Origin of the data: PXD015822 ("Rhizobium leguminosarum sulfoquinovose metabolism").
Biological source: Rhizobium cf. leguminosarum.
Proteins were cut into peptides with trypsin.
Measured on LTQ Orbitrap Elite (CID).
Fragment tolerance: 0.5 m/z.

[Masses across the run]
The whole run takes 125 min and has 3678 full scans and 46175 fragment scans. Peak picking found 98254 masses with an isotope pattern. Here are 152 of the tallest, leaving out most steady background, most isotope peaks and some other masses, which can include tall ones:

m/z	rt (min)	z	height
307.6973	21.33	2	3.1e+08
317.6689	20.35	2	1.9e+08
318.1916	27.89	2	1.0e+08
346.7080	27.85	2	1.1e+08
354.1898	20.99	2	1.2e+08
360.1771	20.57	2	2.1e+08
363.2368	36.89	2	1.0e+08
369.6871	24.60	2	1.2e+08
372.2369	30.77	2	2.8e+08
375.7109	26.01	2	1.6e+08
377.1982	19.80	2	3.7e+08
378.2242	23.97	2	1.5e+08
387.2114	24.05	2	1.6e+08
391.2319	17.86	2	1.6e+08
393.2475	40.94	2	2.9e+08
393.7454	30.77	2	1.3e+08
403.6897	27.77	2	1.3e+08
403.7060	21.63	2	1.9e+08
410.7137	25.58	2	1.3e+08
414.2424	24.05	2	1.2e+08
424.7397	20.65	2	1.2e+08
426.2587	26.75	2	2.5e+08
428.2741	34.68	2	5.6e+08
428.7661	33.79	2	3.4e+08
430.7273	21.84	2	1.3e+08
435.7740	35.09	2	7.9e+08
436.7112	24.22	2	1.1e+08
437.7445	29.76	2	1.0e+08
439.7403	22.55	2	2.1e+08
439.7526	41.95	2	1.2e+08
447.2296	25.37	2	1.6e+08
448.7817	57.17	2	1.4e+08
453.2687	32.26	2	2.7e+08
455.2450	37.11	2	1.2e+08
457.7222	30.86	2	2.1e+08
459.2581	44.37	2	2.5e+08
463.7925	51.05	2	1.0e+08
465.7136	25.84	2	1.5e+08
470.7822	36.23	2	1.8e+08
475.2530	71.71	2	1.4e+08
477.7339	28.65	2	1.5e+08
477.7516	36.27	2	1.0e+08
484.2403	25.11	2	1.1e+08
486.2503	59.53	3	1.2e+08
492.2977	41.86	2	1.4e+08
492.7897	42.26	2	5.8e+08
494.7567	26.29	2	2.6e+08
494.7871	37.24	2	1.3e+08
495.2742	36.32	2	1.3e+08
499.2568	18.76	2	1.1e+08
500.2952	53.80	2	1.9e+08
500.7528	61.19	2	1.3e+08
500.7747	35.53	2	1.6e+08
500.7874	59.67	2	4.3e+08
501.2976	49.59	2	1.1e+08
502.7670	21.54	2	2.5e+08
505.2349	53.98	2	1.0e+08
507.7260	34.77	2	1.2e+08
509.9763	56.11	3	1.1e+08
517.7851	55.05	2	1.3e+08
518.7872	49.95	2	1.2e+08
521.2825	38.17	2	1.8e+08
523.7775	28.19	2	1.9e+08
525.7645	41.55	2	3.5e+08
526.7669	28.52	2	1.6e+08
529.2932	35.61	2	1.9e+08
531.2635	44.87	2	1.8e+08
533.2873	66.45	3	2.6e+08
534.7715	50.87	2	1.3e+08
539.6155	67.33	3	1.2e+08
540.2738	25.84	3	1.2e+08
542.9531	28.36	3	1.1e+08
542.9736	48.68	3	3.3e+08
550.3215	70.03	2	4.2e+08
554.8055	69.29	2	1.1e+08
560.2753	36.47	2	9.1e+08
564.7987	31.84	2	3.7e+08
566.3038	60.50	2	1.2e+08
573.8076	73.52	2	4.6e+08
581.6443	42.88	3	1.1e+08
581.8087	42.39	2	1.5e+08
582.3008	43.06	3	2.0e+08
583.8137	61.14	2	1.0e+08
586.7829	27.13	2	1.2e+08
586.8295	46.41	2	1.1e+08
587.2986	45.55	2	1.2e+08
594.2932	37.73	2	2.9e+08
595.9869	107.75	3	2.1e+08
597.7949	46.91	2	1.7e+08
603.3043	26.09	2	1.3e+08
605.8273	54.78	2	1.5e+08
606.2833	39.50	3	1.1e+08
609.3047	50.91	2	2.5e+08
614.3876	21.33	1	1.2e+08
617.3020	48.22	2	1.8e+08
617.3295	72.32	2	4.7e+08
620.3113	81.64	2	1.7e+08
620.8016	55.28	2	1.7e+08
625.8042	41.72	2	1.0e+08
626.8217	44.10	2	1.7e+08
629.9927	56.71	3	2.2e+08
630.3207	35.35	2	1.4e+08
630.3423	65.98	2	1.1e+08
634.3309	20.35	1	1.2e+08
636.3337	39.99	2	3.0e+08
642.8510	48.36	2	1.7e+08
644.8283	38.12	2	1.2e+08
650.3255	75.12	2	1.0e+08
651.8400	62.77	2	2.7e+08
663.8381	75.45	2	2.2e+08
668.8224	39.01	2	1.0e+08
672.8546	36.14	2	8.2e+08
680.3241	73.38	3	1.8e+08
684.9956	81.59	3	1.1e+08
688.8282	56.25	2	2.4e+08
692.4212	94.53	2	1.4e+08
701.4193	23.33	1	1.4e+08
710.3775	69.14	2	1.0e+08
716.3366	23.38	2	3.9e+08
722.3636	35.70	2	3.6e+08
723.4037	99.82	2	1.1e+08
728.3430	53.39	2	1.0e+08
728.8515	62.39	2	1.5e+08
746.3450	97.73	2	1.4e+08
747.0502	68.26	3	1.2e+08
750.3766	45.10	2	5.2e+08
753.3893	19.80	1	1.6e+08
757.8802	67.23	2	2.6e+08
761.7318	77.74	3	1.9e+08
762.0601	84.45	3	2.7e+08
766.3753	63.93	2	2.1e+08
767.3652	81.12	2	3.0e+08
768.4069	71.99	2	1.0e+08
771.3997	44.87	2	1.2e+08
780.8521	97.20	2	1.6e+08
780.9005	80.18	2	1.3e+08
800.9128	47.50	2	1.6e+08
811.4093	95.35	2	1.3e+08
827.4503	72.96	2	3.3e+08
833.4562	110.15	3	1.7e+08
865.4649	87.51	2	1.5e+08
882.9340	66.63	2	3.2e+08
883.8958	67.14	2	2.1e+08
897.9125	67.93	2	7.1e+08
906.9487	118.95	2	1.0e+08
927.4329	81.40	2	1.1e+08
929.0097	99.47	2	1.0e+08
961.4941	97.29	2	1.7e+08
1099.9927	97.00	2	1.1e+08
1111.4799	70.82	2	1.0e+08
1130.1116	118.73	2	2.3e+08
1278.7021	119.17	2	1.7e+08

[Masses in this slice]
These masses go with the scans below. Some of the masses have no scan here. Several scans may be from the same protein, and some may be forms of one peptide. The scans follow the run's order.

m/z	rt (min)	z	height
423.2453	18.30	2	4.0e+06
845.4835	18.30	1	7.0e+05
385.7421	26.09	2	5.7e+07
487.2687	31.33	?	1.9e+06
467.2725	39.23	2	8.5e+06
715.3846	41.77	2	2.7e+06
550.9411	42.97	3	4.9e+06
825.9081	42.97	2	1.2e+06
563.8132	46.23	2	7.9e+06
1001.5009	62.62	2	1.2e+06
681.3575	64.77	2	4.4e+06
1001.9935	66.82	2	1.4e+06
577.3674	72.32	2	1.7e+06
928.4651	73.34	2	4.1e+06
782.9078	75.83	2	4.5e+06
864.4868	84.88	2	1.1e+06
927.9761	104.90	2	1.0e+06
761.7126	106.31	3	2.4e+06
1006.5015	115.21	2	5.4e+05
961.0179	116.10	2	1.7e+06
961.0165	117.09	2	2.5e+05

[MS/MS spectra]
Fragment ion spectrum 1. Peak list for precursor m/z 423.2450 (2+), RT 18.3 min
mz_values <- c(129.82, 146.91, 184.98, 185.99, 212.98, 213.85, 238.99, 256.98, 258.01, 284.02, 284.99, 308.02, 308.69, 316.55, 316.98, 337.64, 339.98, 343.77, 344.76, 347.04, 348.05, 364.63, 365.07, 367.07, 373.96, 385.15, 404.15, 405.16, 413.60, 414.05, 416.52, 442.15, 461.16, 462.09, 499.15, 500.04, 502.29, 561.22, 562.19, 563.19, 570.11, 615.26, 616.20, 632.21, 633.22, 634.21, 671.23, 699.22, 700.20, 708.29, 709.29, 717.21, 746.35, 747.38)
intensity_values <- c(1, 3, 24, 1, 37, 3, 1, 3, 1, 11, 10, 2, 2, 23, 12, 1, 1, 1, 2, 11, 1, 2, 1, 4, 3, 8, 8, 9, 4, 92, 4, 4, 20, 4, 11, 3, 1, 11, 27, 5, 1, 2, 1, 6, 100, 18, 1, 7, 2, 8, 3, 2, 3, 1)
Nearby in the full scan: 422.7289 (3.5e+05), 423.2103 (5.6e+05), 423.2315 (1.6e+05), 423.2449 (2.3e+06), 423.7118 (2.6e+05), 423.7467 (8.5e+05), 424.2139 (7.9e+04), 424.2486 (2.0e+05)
Sequence: VLATGGTAR (secure, 99%)
Source protein: Carbamoyl phosphate synthase large chain (carB, A0A7Y2R6A8, Rhizobium laguerreae)
Annotated peaks: y3 at 347.04 | y4 at 404.15 | y5 at 461.16 | y6 at 562.19 | y7 at 633.22 | y7²⁺ at 316.98 | y8 at 746.35 | b2 at 212.98 | b3 at 284.02 | b4 at 385.15 | b5 at 442.15 | b6 at 499.15 | y7-H2O at 615.26 | b4-H2O at 367.07 | a2 at 184.98 | precursor-H2O²⁺ at 414.05 | y5 13C at 462.09 | b6 13C at 500.04 | y6 13C at 563.19 | y7 13C at 634.21 | y8 13C at 747.38

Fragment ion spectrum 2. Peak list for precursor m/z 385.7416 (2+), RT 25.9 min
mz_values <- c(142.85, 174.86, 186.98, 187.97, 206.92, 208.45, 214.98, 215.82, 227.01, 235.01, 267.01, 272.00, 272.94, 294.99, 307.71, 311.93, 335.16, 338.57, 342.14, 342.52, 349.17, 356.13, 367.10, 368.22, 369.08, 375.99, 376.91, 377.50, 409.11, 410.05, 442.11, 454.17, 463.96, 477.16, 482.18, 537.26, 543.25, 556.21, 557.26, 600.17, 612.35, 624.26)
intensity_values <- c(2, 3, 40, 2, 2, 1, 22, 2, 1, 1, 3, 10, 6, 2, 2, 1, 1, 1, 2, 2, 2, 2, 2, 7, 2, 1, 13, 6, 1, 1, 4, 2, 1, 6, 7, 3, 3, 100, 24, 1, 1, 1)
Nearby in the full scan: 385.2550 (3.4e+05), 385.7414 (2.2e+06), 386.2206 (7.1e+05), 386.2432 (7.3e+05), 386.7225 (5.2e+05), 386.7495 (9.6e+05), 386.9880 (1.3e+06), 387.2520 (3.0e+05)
Sequence: no reliable match

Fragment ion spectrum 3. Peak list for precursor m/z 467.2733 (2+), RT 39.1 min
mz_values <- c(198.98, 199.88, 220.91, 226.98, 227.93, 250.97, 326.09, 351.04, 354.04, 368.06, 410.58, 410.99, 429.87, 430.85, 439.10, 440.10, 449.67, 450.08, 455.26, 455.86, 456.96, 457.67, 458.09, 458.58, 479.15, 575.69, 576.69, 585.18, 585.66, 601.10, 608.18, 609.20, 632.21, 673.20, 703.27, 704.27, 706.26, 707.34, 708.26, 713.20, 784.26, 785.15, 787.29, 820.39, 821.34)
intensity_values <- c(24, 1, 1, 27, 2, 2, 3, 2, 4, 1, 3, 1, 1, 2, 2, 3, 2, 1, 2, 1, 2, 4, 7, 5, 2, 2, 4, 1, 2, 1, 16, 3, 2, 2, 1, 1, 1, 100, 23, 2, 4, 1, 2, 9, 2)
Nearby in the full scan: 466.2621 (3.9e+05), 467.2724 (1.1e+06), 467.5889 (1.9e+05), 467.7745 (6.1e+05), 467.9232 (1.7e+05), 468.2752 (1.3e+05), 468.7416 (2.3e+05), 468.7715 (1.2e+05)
Sequence: ILVEQGFK (secure, 99%)
Source protein: Carbamoyl phosphate synthase large chain (carB, A0A7Y2R6A8, Rhizobium laguerreae)
Annotated peaks: y4 at 479.15 | y5 at 608.18 | y6 at 707.34 | y6²⁺ at 354.04 | y7 at 820.39 | y7²⁺ at 410.58 | b2 at 226.98 | b3 at 326.09 | b4 at 455.26 | a2 at 198.98 | precursor-H2O²⁺ at 458.09 | y5 13C at 609.20 | y6 13C at 708.26 | y7 13C at 821.34

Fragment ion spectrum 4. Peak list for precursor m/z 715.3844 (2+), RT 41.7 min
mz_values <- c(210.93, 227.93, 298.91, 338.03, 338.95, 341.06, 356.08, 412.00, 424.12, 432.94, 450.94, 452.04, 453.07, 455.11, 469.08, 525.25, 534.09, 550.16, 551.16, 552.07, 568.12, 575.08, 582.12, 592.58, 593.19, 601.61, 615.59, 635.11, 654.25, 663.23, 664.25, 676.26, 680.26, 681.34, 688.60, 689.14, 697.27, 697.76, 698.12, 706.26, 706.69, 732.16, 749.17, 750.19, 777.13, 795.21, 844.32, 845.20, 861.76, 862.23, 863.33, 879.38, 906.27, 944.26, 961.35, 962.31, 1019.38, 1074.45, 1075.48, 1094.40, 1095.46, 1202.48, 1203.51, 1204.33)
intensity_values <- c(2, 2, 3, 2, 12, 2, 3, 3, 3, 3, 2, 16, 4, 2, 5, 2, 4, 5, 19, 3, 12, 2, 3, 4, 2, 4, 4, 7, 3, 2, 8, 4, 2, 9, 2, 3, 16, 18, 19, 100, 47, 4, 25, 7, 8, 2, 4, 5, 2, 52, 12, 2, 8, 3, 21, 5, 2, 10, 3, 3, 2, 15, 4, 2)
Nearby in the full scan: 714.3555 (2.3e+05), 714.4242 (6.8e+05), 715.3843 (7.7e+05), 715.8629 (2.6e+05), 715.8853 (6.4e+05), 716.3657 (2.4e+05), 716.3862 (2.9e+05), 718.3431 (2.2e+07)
Sequence: QVQLVINTTDGNK (secure, 99%)
Source protein: Carbamoyl phosphate synthase large chain (carB, A0A7Y2R6A8, Rhizobium laguerreae)
Annotated peaks: y4 at 432.94 | y5 at 534.09 | y6 at 635.11 | y7 at 749.17 | y8 at 862.23 | y9 at 961.35 | y10 at 1074.45 | y11 at 1202.48 | b2 at 227.93 | b3 at 356.08 | b4 at 469.08 | b5 at 568.12 | b6 at 681.34 | b7 at 795.21 | y7-NH3 at 732.16 | y8-H2O at 844.32 | y8-NH3 at 845.20 | y9-NH3 at 944.26 | b2-NH3 at 210.93 | b3-H2O at 338.03 | b3-NH3 at 338.95 | b4-NH3 at 452.04 | b5-H2O at 550.16 | b5-NH3 at 551.16 | b6-H2O at 663.23 | b6-NH3 at 664.25 | b8-NH3 at 879.38 | b10-H2O at 1094.40 | precursor-H2O²⁺ at 706.26 | b4-NH3 13C at 453.07 | b5-NH3 13C at 552.07 | y7 13C at 750.19 | y8 13C at 863.33 | y9 13C at 962.31 | y10 13C at 1075.48 | y11 13C at 1203.51

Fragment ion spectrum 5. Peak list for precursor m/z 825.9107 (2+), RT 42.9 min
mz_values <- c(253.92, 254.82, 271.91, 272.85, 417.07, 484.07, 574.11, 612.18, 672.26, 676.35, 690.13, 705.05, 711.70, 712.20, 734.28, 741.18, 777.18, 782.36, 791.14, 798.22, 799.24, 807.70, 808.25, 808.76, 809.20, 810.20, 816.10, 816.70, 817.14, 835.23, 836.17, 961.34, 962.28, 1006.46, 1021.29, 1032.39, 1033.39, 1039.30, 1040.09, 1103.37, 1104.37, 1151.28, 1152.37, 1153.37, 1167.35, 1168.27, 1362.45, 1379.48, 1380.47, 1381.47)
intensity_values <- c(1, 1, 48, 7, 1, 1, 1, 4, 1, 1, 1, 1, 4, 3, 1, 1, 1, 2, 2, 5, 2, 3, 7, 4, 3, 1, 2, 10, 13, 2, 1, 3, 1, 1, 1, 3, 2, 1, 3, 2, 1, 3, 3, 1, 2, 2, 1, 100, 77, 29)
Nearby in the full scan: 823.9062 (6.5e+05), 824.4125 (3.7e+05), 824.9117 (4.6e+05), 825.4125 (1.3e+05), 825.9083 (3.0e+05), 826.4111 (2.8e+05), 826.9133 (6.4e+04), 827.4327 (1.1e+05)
Sequence: LDATFAAYGEKPDPR (secure, 99%)
Source protein: Carbamoyl phosphate synthase large chain (carB, A0A7Y2R6A8, Rhizobium laguerreae)
Annotated peaks: y4 at 484.07 | y5 at 612.18 | y7 at 798.22 | y8 at 961.34 | y9 at 1032.39 | y10 at 1103.37 | y13²⁺ at 711.70 | b10 at 1039.30 | b11 at 1167.35 | b13 at 1379.48 | b8-H2O at 835.23 | b10-H2O at 1021.29 | a3 or y2 at 271.91 | precursor-H2O²⁺ at 816.70 | y7 13C at 799.24 | b8-H2O 13C at 836.17 | y8 13C at 962.28 | y9 13C at 1033.39 | y10 13C at 1104.37 | b11 13C at 1168.27 | b13 13C at 1380.47

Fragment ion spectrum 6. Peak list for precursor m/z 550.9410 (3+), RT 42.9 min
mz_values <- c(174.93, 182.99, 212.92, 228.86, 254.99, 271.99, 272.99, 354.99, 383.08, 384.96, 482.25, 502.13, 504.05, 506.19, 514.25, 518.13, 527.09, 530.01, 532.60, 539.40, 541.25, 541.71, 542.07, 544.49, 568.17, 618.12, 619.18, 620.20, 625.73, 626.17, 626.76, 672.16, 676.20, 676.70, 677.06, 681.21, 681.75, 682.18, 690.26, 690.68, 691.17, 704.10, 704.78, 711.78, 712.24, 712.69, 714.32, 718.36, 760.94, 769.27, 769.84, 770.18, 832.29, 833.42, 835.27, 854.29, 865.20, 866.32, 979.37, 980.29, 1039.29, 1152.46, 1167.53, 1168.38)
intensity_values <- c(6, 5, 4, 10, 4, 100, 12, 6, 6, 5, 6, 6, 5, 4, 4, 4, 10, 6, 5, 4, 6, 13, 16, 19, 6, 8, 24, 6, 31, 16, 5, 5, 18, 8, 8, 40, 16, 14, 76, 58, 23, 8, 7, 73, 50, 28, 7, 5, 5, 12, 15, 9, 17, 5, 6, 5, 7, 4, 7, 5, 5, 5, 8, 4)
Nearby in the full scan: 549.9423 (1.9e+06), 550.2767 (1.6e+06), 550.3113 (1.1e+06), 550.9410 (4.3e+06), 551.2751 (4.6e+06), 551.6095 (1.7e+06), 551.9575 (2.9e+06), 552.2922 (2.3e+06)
The same neutral mass as scan 5, at another charge and at about the same time. Shared peaks include scan 5's b10, b11 and y13²⁺.
Sequence: LDATFAAYGEKPDPR (secure, 99%)
Source protein: Carbamoyl phosphate synthase large chain (carB, A0A7Y2R6A8, Rhizobium laguerreae)
Annotated peaks: y1 at 174.93 | y2 at 271.99 | y11²⁺ at 625.73 | y12²⁺ at 676.20 | y13²⁺ at 711.78 | y14²⁺ at 769.84 | b2 at 228.86 | b6 at 619.18 | b10 at 1039.29 | b11 at 1167.53 | b13²⁺ at 690.68 | y2-NH3 at 254.99 | b4-H2O at 383.08 | b8-H2O at 835.27 | b13-H2O²⁺ at 681.21 | b6 13C at 620.20 | b11 13C at 1168.38

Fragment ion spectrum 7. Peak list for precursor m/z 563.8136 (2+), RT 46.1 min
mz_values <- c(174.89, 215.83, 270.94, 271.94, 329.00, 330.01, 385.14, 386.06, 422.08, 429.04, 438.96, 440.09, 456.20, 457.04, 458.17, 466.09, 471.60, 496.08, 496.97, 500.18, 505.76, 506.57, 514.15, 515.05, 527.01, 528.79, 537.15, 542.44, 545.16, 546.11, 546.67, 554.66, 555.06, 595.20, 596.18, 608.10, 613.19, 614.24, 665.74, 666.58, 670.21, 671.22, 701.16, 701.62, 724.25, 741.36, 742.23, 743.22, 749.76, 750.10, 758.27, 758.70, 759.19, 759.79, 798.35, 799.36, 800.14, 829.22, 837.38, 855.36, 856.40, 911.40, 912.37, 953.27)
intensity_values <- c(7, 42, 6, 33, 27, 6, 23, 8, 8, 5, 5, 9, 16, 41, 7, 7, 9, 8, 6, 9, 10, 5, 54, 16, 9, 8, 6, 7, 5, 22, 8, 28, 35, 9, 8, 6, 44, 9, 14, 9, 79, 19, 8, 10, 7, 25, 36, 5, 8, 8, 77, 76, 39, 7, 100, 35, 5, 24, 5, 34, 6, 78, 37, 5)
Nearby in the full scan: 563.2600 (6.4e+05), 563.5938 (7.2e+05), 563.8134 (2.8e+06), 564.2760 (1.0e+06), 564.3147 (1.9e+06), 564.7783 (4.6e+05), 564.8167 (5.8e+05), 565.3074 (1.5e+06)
Sequence: SQLGAGVELPR (secure, 99%)
Source protein: Carbamoyl phosphate synthase large chain (carB, A0A7Y2R6A8, Rhizobium laguerreae)
Annotated peaks: y1 at 174.89 | y2 at 271.94 | y3 at 385.14 | y5 at 613.19 | y6 at 670.21 | y7 at 741.36 | y8 at 798.35 | y9 at 911.40 | y9²⁺ at 456.20 | b2 at 215.83 | b3 at 329.00 | b4 at 386.06 | b5 at 457.04 | b8 at 742.23 | b9 at 855.36 | b5-NH3 at 440.09 | b9-H2O at 837.38 | a5 at 429.04 | y4 or b6 at 514.15 | b7-H2O or y5-H2O at 595.20 | precursor-H2O²⁺ at 555.06 | b5 13C at 458.17 | y5 13C at 614.24 | y6 13C at 671.22 | b8 13C at 743.22 | y8 13C at 799.36 | b9 13C at 856.40 | y9 13C at 912.37

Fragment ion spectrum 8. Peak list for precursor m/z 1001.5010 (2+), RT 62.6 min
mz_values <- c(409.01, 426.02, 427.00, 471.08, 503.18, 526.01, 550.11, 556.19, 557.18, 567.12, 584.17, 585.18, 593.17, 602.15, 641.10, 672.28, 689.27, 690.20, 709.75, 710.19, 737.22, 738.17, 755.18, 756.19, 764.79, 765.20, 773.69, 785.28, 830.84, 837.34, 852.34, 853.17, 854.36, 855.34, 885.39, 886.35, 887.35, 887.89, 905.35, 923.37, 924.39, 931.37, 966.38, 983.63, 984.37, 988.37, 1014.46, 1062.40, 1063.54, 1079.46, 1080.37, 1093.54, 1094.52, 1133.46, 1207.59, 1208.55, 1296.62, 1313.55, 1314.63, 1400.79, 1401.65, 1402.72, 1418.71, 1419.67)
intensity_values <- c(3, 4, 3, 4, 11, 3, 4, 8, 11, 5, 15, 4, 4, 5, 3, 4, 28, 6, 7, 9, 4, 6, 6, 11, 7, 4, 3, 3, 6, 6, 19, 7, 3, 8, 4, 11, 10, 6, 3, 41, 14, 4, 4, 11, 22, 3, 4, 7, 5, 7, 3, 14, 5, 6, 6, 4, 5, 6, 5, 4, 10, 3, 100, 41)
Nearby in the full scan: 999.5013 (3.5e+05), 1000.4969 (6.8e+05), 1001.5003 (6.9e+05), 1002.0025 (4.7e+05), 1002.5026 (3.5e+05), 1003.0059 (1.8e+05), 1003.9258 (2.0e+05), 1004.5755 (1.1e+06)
Sequence: LDLNQPNNGIAYSVEQAR (secure, 99%)
Source protein: Carbamoyl phosphate synthase large chain (carB, A0A7Y2R6A8, Rhizobium laguerreae)
Annotated peaks: y4 at 503.18 | y5 at 602.15 | y6 at 689.27 | y7 at 852.34 | y8 at 923.37 | y10 at 1093.54 | y11 at 1207.59 | y13 at 1418.71 | y13²⁺ at 710.19 | y15²⁺ at 830.84 | b5 at 584.17 | b9 at 966.38 | b10 at 1079.46 | b12 at 1313.55 | y6-NH3 at 672.28 | y8-H2O at 905.35 | y13-NH3 at 1401.65 | b5-NH3 at 567.12 | b10-NH3 at 1062.40 | b11-NH3 at 1133.46 | b12-NH3 at 1296.62 | a5 at 556.19 | y6 13C at 690.20 | y7 13C at 853.17 | y8 13C at 924.39 | b10-NH3 13C at 1063.54 | b10 13C at 1080.37 | y10 13C at 1094.52 | y11 13C at 1208.55 | b12 13C at 1314.63 | y13-NH3 13C at 1402.72 | y13 13C at 1419.67

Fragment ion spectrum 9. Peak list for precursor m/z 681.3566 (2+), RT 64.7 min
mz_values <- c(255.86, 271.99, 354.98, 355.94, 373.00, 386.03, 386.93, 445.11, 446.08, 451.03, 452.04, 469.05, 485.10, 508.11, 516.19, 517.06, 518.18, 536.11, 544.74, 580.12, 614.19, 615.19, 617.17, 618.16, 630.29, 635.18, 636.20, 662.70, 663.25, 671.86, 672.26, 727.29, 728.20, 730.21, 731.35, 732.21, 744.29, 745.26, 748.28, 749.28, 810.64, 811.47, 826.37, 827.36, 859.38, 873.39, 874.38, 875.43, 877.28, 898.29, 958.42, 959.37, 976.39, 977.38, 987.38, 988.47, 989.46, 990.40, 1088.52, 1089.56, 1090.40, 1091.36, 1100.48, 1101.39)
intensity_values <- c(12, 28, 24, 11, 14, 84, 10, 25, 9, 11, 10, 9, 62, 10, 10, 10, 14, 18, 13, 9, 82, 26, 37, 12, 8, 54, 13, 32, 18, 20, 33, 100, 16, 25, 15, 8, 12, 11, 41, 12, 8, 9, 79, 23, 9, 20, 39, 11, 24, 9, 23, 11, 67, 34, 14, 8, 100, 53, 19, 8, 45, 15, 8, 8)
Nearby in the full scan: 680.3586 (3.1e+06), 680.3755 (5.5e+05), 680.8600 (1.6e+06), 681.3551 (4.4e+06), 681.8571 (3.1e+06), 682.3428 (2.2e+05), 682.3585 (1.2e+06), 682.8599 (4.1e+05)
Sequence: DGTVYVLEVNPR (secure, 99%)
Source protein: Carbamoyl phosphate synthase large chain (carB, A0A7Y2R6A8, Rhizobium laguerreae)
Annotated peaks: y2 at 271.99 | y3 at 386.03 | y4 at 485.10 | y5 at 614.19 | y6 at 727.29 | y7 at 826.37 | y8 at 989.46 | y9 at 1088.52 | y9²⁺ at 544.74 | b4 at 373.00 | b5 at 536.11 | b6 at 635.18 | b7 at 748.28 | b8 at 877.28 | b9 at 976.39 | b10 at 1090.40 | b4-H2O at 354.98 | b5-H2O at 518.18 | b6-H2O at 617.17 | b7-H2O at 730.21 | b8-H2O at 859.38 | b9-H2O at 958.42 | a5 at 508.11 | precursor-H2O²⁺ at 672.26 | y3 13C at 386.93 | y5 13C at 615.19 | b6-H2O 13C at 618.16 | b6 13C at 636.20 | y6 13C at 728.20 | b7-H2O 13C at 731.35 | b7 13C at 749.28 | y7 13C at 827.36 | b9-H2O 13C at 959.37 | b9 13C at 977.38 | y8 13C at 990.40 | y9 13C at 1089.56 | b10 13C at 1091.36

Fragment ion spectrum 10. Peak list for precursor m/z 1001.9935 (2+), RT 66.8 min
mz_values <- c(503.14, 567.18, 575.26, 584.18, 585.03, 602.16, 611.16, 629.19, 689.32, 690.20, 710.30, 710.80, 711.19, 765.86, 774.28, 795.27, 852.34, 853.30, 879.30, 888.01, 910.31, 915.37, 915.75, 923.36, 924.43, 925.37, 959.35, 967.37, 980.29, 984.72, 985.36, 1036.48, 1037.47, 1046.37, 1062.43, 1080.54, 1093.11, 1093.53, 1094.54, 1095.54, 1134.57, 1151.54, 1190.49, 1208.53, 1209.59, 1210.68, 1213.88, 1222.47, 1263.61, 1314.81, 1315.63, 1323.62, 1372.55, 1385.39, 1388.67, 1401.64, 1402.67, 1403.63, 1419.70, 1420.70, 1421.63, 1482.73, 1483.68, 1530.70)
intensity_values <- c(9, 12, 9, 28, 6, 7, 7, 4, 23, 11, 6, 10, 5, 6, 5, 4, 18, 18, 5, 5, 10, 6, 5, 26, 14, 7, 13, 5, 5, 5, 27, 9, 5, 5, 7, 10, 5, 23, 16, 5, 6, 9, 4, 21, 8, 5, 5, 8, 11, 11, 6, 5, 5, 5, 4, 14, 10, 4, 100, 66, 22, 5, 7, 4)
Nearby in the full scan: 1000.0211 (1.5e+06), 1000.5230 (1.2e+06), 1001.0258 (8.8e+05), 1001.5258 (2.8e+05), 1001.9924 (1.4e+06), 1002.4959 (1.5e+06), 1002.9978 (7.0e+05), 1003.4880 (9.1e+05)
Against scan 8, this peptide measures about 0.99 Da heavier. The peaks in common include that scan's b5, y4, y5, y6, y7, y8 and y10.
Sequence: LDLNQPNN[Deamidated]GIAYSVEQAR (secure, 98%)
Source protein: Carbamoyl phosphate synthase large chain (carB, A0A7Y2R6A8, Rhizobium laguerreae)
Annotated peaks: y4 at 503.14 | y5 at 602.16 | y6 at 689.32 | y7 at 852.34 | y8 at 923.36 | y9 at 1036.48 | y10 at 1093.53 | y11 at 1208.53 | y13 at 1419.70 | y13²⁺ at 710.80 | y14²⁺ at 774.28 | y16²⁺ at 888.01 | b5 at 584.18 | b7 at 795.27 | b8 at 910.31 | b9 at 967.37 | b10 at 1080.54 | b11 at 1151.54 | b13 at 1401.64 | y11-H2O at 1190.49 | y14-NH3 at 1530.70 | b5-NH3 at 567.18 | b10-H2O at 1062.43 | b11-NH3 at 1134.57 | b14-H2O at 1482.73 | b14-NH3 at 1483.68 | b5 13C at 585.03 | y6 13C at 690.20 | y8 13C at 924.43 | y9 13C at 1037.47 | y10 13C at 1094.54 | y11 13C at 1209.59 | b13 13C at 1402.67 | y13 13C at 1420.70

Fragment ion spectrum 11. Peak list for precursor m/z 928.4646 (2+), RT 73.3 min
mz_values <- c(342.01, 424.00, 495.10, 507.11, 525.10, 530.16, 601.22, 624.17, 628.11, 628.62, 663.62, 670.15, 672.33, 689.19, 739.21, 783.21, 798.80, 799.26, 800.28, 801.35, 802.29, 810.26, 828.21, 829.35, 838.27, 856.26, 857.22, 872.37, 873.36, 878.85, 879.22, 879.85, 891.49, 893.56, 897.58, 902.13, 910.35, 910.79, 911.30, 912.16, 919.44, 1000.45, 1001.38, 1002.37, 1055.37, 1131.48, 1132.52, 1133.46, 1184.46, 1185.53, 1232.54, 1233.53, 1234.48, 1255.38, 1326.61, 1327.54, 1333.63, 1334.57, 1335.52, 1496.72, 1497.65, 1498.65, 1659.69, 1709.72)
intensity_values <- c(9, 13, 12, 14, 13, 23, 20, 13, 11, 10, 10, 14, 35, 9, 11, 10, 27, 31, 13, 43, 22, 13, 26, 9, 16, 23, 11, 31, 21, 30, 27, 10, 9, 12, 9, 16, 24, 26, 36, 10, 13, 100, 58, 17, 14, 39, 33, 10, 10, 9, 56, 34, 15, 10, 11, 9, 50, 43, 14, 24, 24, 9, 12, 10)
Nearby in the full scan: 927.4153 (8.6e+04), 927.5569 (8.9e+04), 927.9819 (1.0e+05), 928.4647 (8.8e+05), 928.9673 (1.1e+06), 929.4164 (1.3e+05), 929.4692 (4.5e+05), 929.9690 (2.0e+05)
Sequence: VPYYTTMAGAEAAAQAIK (secure, 99%)
Source protein: Carbamoyl phosphate synthase large chain (carB, A0A7Y2R6A8, Rhizobium laguerreae)
Annotated peaks: y5 at 530.16 | y6 at 601.22 | y7 at 672.33 | y8 at 801.35 | y9 at 872.37 | y11 at 1000.45 | y12 at 1131.48 | y13 at 1232.54 | y14 at 1333.63 | y15 at 1496.72 | y16 at 1659.69 | y17²⁺ at 878.85 | b5 at 624.17 | b7 at 856.26 | b10 at 1055.37 | b11 at 1184.46 | b12 at 1255.38 | b13 at 1326.61 | b17 at 1709.72 | b3-H2O at 342.01 | b7-H2O at 838.27 | b8-NH3 at 910.35 | a4 at 495.10 | a7 at 828.21 | a15 at 1497.65 | precursor-H2O²⁺ at 919.44 | y8 13C at 802.29 | b7 13C at 857.22 | y9 13C at 873.36 | y11 13C at 1001.38 | y12 13C at 1132.52 | y13 13C at 1233.53 | b13 13C at 1327.54 | y14 13C at 1334.57

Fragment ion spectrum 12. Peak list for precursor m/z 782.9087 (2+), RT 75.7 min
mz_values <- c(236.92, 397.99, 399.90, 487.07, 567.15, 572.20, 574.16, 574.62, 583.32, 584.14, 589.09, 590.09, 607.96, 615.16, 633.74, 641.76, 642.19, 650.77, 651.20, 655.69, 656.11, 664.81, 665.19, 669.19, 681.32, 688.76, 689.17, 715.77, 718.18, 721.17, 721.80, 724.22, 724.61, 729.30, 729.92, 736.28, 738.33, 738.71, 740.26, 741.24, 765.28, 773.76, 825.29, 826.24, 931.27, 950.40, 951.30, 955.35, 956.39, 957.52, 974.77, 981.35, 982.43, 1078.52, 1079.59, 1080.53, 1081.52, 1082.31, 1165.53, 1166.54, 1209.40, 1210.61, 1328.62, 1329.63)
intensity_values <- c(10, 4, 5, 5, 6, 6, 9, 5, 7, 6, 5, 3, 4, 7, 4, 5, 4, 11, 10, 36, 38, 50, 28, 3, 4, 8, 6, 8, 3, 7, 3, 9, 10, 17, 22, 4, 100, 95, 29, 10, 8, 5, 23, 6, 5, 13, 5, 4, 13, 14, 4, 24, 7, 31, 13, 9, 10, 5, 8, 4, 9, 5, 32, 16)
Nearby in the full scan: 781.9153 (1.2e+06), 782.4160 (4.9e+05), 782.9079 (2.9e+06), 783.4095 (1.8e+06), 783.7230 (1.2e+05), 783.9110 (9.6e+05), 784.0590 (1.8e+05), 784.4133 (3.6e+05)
Sequence: AGNLEVRPLQSYFA (secure, 99%)
Source protein: Carbamoyl phosphate synthase large chain (carB, A0A7Y2R6A8, Rhizobium laguerreae)
Annotated peaks: y2 at 236.92 | y4 at 487.07 | y5 at 615.16 | y7 at 825.29 | y8 at 981.35 | y10 at 1209.40 | b6 at 584.14 | b7 at 740.26 | b9 at 950.40 | b10 at 1078.52 | b11 at 1165.53 | b12 at 1328.62 | b12²⁺ at 664.81 | b6-NH3 at 567.15 | b12-H2O²⁺ at 655.69 | b13²⁺ or y13-H2O²⁺ at 738.33 | precursor-H2O²⁺ at 773.76 | b7 13C at 741.24 | y7 13C at 826.24 | b9 13C at 951.30 | y8 13C at 982.43 | b10 13C at 1079.59 | b11 13C at 1166.54 | b12 13C at 1329.63

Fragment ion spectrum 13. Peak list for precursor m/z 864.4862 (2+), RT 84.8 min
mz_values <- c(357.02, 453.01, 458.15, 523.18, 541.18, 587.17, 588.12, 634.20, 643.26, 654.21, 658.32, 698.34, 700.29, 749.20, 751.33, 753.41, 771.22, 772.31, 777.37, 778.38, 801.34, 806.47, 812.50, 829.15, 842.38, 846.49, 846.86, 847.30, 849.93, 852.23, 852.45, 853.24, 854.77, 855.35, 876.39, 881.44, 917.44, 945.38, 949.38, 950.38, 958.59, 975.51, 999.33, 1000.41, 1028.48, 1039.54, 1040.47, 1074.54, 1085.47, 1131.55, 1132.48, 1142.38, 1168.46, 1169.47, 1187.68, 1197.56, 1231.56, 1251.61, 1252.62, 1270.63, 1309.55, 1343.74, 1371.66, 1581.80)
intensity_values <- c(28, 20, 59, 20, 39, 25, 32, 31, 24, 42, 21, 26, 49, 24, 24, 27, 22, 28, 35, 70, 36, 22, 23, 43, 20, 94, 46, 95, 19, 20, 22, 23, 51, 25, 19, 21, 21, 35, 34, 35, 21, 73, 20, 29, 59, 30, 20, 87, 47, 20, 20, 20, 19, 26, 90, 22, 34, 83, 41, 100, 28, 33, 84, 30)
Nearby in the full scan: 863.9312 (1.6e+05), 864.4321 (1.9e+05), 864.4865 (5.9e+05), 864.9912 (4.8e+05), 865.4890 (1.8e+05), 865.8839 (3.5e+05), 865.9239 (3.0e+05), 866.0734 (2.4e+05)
Sequence: GEVVGVIVQFGGQTPLK (secure, 99%)
Source protein: Carbamoyl phosphate synthase large chain (carB, A0A7Y2R6A8, Rhizobium laguerreae)
Annotated peaks: y4 at 458.15 | y6 at 643.26 | y7 at 700.29 | y8 at 847.30 | y9 at 975.51 | y10 at 1074.54 | y11 at 1187.68 | y13 at 1343.74 | b6 at 541.18 | b7 at 654.21 | b8 at 753.41 | b9 at 881.44 | b10 at 1028.48 | b11 at 1085.47 | b12 at 1142.38 | b13 at 1270.63 | b14 at 1371.66 | b16 at 1581.80 | b6-H2O at 523.18 | y3 or a4 at 357.02 | precursor-H2O²⁺ at 855.35

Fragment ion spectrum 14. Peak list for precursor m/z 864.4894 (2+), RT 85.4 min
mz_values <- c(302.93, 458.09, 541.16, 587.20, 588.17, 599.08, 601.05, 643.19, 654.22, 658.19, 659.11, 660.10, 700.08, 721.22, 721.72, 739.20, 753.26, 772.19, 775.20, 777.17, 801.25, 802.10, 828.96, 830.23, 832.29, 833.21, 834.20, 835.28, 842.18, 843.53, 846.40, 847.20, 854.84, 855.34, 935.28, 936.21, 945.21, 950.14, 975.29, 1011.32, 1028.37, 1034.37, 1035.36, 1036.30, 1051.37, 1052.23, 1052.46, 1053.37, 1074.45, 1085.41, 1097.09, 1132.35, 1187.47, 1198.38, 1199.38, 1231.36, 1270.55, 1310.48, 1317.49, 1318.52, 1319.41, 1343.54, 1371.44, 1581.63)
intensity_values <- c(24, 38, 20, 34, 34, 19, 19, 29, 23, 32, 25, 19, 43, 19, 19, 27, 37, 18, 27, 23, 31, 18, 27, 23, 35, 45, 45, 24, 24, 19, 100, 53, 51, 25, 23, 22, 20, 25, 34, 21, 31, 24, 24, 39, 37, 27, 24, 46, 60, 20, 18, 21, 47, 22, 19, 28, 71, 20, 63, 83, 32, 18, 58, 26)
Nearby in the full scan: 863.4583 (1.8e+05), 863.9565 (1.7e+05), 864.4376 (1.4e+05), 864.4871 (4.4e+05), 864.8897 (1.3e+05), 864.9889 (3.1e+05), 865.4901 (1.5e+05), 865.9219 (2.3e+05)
The same precursor as scan 13. Shared peaks include scan 13's b16, y4, y6, y7, y9, y10, y11 and y13.
Sequence: GEVVGVIVQFGGQTPLK (secure, 99%)
Source protein: Carbamoyl phosphate synthase large chain (carB, A0A7Y2R6A8, Rhizobium laguerreae)
Annotated peaks: y4 at 458.09 | y6 at 643.19 | y7 at 700.08 | y9 at 975.29 | y10 at 1074.45 | y11 at 1187.47 | y13 at 1343.54 | y14²⁺ at 721.72 | b6 at 541.16 | b7 at 654.22 | b8 at 753.26 | b10 at 1028.37 | b11 at 1085.41 | b13 at 1270.55 | b14 at 1371.44 | b16 at 1581.63 | y8-NH3 at 830.23 | b10-NH3 at 1011.32 | precursor-H2O²⁺ at 855.34

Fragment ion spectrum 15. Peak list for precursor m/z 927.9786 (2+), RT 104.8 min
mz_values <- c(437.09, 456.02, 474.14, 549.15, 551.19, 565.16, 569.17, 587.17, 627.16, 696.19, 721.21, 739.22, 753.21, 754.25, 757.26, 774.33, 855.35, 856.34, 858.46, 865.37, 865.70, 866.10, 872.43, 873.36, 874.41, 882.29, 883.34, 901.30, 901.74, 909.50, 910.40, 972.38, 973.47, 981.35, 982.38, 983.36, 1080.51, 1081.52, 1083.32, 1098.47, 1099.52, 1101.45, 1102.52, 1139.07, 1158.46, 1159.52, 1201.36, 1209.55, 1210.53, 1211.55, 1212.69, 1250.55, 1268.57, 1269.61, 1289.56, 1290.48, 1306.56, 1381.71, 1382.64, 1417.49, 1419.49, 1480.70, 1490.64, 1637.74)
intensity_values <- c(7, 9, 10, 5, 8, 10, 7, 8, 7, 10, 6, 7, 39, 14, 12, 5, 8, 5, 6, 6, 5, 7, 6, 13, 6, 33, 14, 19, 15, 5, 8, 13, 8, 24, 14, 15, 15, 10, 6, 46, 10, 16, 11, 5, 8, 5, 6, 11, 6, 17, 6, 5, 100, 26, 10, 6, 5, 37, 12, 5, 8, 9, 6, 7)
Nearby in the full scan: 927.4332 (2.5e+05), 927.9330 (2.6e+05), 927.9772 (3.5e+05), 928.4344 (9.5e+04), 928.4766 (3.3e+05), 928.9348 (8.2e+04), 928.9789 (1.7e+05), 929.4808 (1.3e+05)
Sequence: STGEVIGLDTDFALAFAK (secure, 98%)
Source protein: Carbamoyl phosphate synthase large chain (carB, A0A7Y2R6A8, Rhizobium laguerreae)
Annotated peaks: y5 at 549.15 | y8 at 882.29 | y9 at 983.36 | y10 at 1098.47 | y11 at 1211.55 | y12 at 1268.57 | y13 at 1381.71 | y14 at 1480.70 | b5 at 474.14 | b6 at 587.17 | b8 at 757.26 | b9 at 872.43 | b13 at 1306.56 | b14 at 1419.49 | b15 at 1490.64 | b16 at 1637.74 | y8-NH3 at 865.37 | y10-H2O at 1080.51 | y12-H2O at 1250.55 | b5-H2O at 456.02 | b6-H2O at 569.17 | b8-H2O at 739.22 | y8 13C at 883.34 | y10-H2O 13C at 1081.52 | y10 13C at 1099.52 | y11 13C at 1212.69 | y12 13C at 1269.61 | y13 13C at 1382.64

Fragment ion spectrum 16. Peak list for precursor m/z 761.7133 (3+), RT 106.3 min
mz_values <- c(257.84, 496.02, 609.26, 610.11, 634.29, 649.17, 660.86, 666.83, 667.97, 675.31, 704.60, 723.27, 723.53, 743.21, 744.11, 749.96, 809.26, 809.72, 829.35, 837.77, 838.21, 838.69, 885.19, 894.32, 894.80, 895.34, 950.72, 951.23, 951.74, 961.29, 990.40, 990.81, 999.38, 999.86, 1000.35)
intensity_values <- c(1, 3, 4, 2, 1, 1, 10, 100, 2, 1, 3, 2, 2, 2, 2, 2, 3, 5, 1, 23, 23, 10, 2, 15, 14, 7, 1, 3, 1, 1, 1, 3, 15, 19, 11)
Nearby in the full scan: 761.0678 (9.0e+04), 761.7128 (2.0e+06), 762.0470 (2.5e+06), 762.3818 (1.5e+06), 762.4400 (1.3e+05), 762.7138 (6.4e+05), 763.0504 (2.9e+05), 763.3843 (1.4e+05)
Sequence: N[Deamidated]GIPILGTAPDMIDLAEDRDR (favoured, 75%)
Source protein: Carbamoyl phosphate synthase large chain (carB, A0A7Y2R6A8, Rhizobium laguerreae), if the peptide is right
Annotated peaks: y14²⁺ at 809.72 | y15²⁺ at 837.77 | y16²⁺ at 894.32 | y17²⁺ at 951.23 | y18²⁺ at 999.86 | y18³⁺ at 666.83 | y19³⁺ at 704.60 | b5 at 496.02 | b6 at 609.26 | y6-H2O at 743.21 | y18-H2O³⁺ at 660.86 | b6 13C at 610.11

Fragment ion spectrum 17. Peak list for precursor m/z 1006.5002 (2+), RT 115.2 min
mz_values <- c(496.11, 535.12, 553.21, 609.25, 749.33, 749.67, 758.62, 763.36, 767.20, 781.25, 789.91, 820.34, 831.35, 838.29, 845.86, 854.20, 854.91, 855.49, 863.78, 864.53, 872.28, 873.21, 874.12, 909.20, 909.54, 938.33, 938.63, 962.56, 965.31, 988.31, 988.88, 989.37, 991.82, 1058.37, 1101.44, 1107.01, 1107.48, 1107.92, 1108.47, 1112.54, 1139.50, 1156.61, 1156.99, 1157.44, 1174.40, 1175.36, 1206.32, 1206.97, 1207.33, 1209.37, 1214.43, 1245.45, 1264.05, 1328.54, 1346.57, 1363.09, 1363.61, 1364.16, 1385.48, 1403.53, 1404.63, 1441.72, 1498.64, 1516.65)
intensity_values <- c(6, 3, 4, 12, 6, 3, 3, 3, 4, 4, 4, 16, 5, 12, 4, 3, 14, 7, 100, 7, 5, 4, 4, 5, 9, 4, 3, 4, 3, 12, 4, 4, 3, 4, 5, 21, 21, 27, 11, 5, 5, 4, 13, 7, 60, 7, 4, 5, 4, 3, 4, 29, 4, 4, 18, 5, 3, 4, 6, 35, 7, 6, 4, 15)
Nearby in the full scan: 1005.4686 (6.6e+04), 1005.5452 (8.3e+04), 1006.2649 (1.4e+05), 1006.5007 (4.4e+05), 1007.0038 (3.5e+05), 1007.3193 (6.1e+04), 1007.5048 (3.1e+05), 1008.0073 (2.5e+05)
Sequence: N[Deamidated]GIPILGTAPDMIDLAEDR (probable, 85%)
Source protein: Carbamoyl phosphate synthase large chain (carB, A0A7Y2R6A8, Rhizobium laguerreae)
Annotated peaks: y7 at 831.35 | y10 at 1174.40 | y11 at 1245.45 | y12 at 1346.57 | y13 at 1403.53 | y14 at 1516.65 | y16²⁺ at 863.78 | b5 at 496.11 | b6 at 609.25 | b8 at 767.20 | b9 at 838.29 | y10-NH3 at 1157.44 | y12-H2O at 1328.54 | y13-H2O at 1385.48 | y14-H2O at 1498.64 | y16-H2O²⁺ at 854.91 | b8-H2O at 749.33 | b9-H2O at 820.34 | y10 13C at 1175.36 | y13 13C at 1404.63

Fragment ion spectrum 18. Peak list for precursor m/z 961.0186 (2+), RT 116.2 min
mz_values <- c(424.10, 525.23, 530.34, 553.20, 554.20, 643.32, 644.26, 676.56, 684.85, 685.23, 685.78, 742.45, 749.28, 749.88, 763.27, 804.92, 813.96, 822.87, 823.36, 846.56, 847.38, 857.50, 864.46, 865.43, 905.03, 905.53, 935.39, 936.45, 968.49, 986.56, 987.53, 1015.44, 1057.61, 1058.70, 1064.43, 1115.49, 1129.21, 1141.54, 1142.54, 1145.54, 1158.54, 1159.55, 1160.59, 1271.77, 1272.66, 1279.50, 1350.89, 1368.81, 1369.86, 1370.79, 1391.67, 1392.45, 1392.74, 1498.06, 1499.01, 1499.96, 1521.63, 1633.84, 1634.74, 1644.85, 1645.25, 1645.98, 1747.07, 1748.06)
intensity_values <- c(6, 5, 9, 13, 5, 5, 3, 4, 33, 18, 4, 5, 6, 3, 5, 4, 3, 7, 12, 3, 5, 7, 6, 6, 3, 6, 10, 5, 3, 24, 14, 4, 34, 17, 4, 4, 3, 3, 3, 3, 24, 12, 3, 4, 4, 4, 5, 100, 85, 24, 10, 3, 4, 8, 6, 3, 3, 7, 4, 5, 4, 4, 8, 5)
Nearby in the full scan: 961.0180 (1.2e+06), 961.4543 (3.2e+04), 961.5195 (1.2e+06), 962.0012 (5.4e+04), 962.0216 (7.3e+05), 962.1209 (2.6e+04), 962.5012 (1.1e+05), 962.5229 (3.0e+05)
Sequence: LYFEPLTAEDVIEILR (secure, 99%)
Source protein: Carbamoyl phosphate synthase large chain (carB, A0A7Y2R6A8, Rhizobium laguerreae)
Annotated peaks: y4 at 530.34 | y5 at 643.32 | y6 at 742.45 | y7 at 857.50 | y8 at 986.56 | y9 at 1057.61 | y10 at 1158.54 | y11 at 1271.77 | y12 at 1368.81 | y12²⁺ at 684.85 | y14 at 1644.85 | y14²⁺ at 823.36 | b3 at 424.10 | b4 at 553.20 | b6 at 763.27 | b7 at 864.46 | b8 at 935.39 | b9 at 1064.43 | b12 at 1391.67 | b14 at 1633.84 | b15 at 1747.07 | y8-H2O at 968.49 | y10-NH3 at 1141.54 | y12-H2O at 1350.89 | b7-H2O at 846.56 | b7-NH3 at 847.38 | a4 at 525.23 | b4 13C at 554.20 | b8 13C at 936.45 | y8 13C at 987.53 | y9 13C at 1058.70 | y10 13C at 1159.55 | y12 13C at 1369.86 | b14 13C at 1634.74 | b15 13C at 1748.06

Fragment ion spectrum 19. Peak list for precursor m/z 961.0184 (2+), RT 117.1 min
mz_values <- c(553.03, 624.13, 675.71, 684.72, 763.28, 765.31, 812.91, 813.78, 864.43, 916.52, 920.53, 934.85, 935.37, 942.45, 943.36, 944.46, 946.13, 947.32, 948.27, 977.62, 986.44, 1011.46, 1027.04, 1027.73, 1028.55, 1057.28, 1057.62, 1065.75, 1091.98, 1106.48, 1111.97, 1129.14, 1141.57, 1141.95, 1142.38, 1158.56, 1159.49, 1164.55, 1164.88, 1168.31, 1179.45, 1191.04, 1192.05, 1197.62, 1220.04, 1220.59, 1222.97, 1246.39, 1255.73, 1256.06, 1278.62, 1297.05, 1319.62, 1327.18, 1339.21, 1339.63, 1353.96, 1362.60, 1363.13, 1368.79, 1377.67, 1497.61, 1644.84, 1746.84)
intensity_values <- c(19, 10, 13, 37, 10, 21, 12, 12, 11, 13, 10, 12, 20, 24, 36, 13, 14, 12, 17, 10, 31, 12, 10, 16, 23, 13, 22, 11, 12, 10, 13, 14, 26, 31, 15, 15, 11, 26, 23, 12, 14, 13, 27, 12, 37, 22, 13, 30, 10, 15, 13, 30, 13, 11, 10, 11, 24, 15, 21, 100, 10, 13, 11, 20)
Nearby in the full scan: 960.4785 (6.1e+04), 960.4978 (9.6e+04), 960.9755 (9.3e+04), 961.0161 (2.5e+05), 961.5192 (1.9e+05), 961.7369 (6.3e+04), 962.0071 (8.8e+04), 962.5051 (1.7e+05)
Same precursor as scan 18. Recurring here: that scan's b8, b15, y8, y9, y10, y12, y12²⁺ and y14.
Sequence: LYFEPLTAEDVIEILR (secure, 99%)
Source protein: Carbamoyl phosphate synthase large chain (carB, A0A7Y2R6A8, Rhizobium laguerreae)
Annotated peaks: y8 at 986.44 | y9 at 1057.62 | y10 at 1158.56 | y12 at 1368.79 | y12²⁺ at 684.72 | y13 at 1497.61 | y14 at 1644.84 | b4 at 553.03 | b6 at 763.28 | b7 at 864.43 | b8 at 935.37 | b10 at 1179.45 | b11 at 1278.62 | b15 at 1746.84 | y10-NH3 at 1141.57 | y10 13C at 1159.49

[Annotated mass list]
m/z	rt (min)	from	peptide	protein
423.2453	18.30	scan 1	VLATGGTAR	carB
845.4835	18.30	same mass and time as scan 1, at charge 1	VLATGGTAR	carB
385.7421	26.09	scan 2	unassigned	-
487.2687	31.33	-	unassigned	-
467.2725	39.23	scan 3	ILVEQGFK	carB
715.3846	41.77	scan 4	QVQLVINTTDGNK	carB
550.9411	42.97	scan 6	LDATFAAYGEKPDPR	carB
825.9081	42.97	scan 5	LDATFAAYGEKPDPR	carB
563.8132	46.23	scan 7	SQLGAGVELPR	carB
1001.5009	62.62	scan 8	LDLNQPNNGIAYSVEQAR	carB
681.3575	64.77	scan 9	DGTVYVLEVNPR	carB
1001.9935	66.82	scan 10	LDLNQPNN[Deamidated]GIAYSVEQAR	carB
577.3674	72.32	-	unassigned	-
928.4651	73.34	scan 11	VPYYTTMAGAEAAAQAIK	carB
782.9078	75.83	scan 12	AGNLEVRPLQSYFA	carB
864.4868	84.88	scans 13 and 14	GEVVGVIVQFGGQTPLK	carB
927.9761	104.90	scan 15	STGEVIGLDTDFALAFAK	carB
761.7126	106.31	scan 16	N[Deamidated]GIPILGTAPDMIDLAEDRDR (uncertain)	carB, if the peptide is right
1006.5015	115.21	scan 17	N[Deamidated]GIPILGTAPDMIDLAEDR	carB
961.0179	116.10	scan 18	LYFEPLTAEDVIEILR	carB
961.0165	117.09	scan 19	LYFEPLTAEDVIEILR	carB

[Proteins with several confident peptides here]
- Scans 1, 3, 4, 5, 6, 7, 8, 9, 10, 11, 12, 13, 14, 15, 17, 18 and 19: 13 peptides of Carbamoyl phosphate synthase large chain (carB, A0A7Y2R6A8, Rhizobium laguerreae). These scans cover residues 676-691, 697-713, 721-739, 749-766, 919-930, 959-973, 1003-1031, 1053-1069, 1099-1111, 1128-1145 and 1149-1162 of its 1162 residues. Scan 16 may belong here too.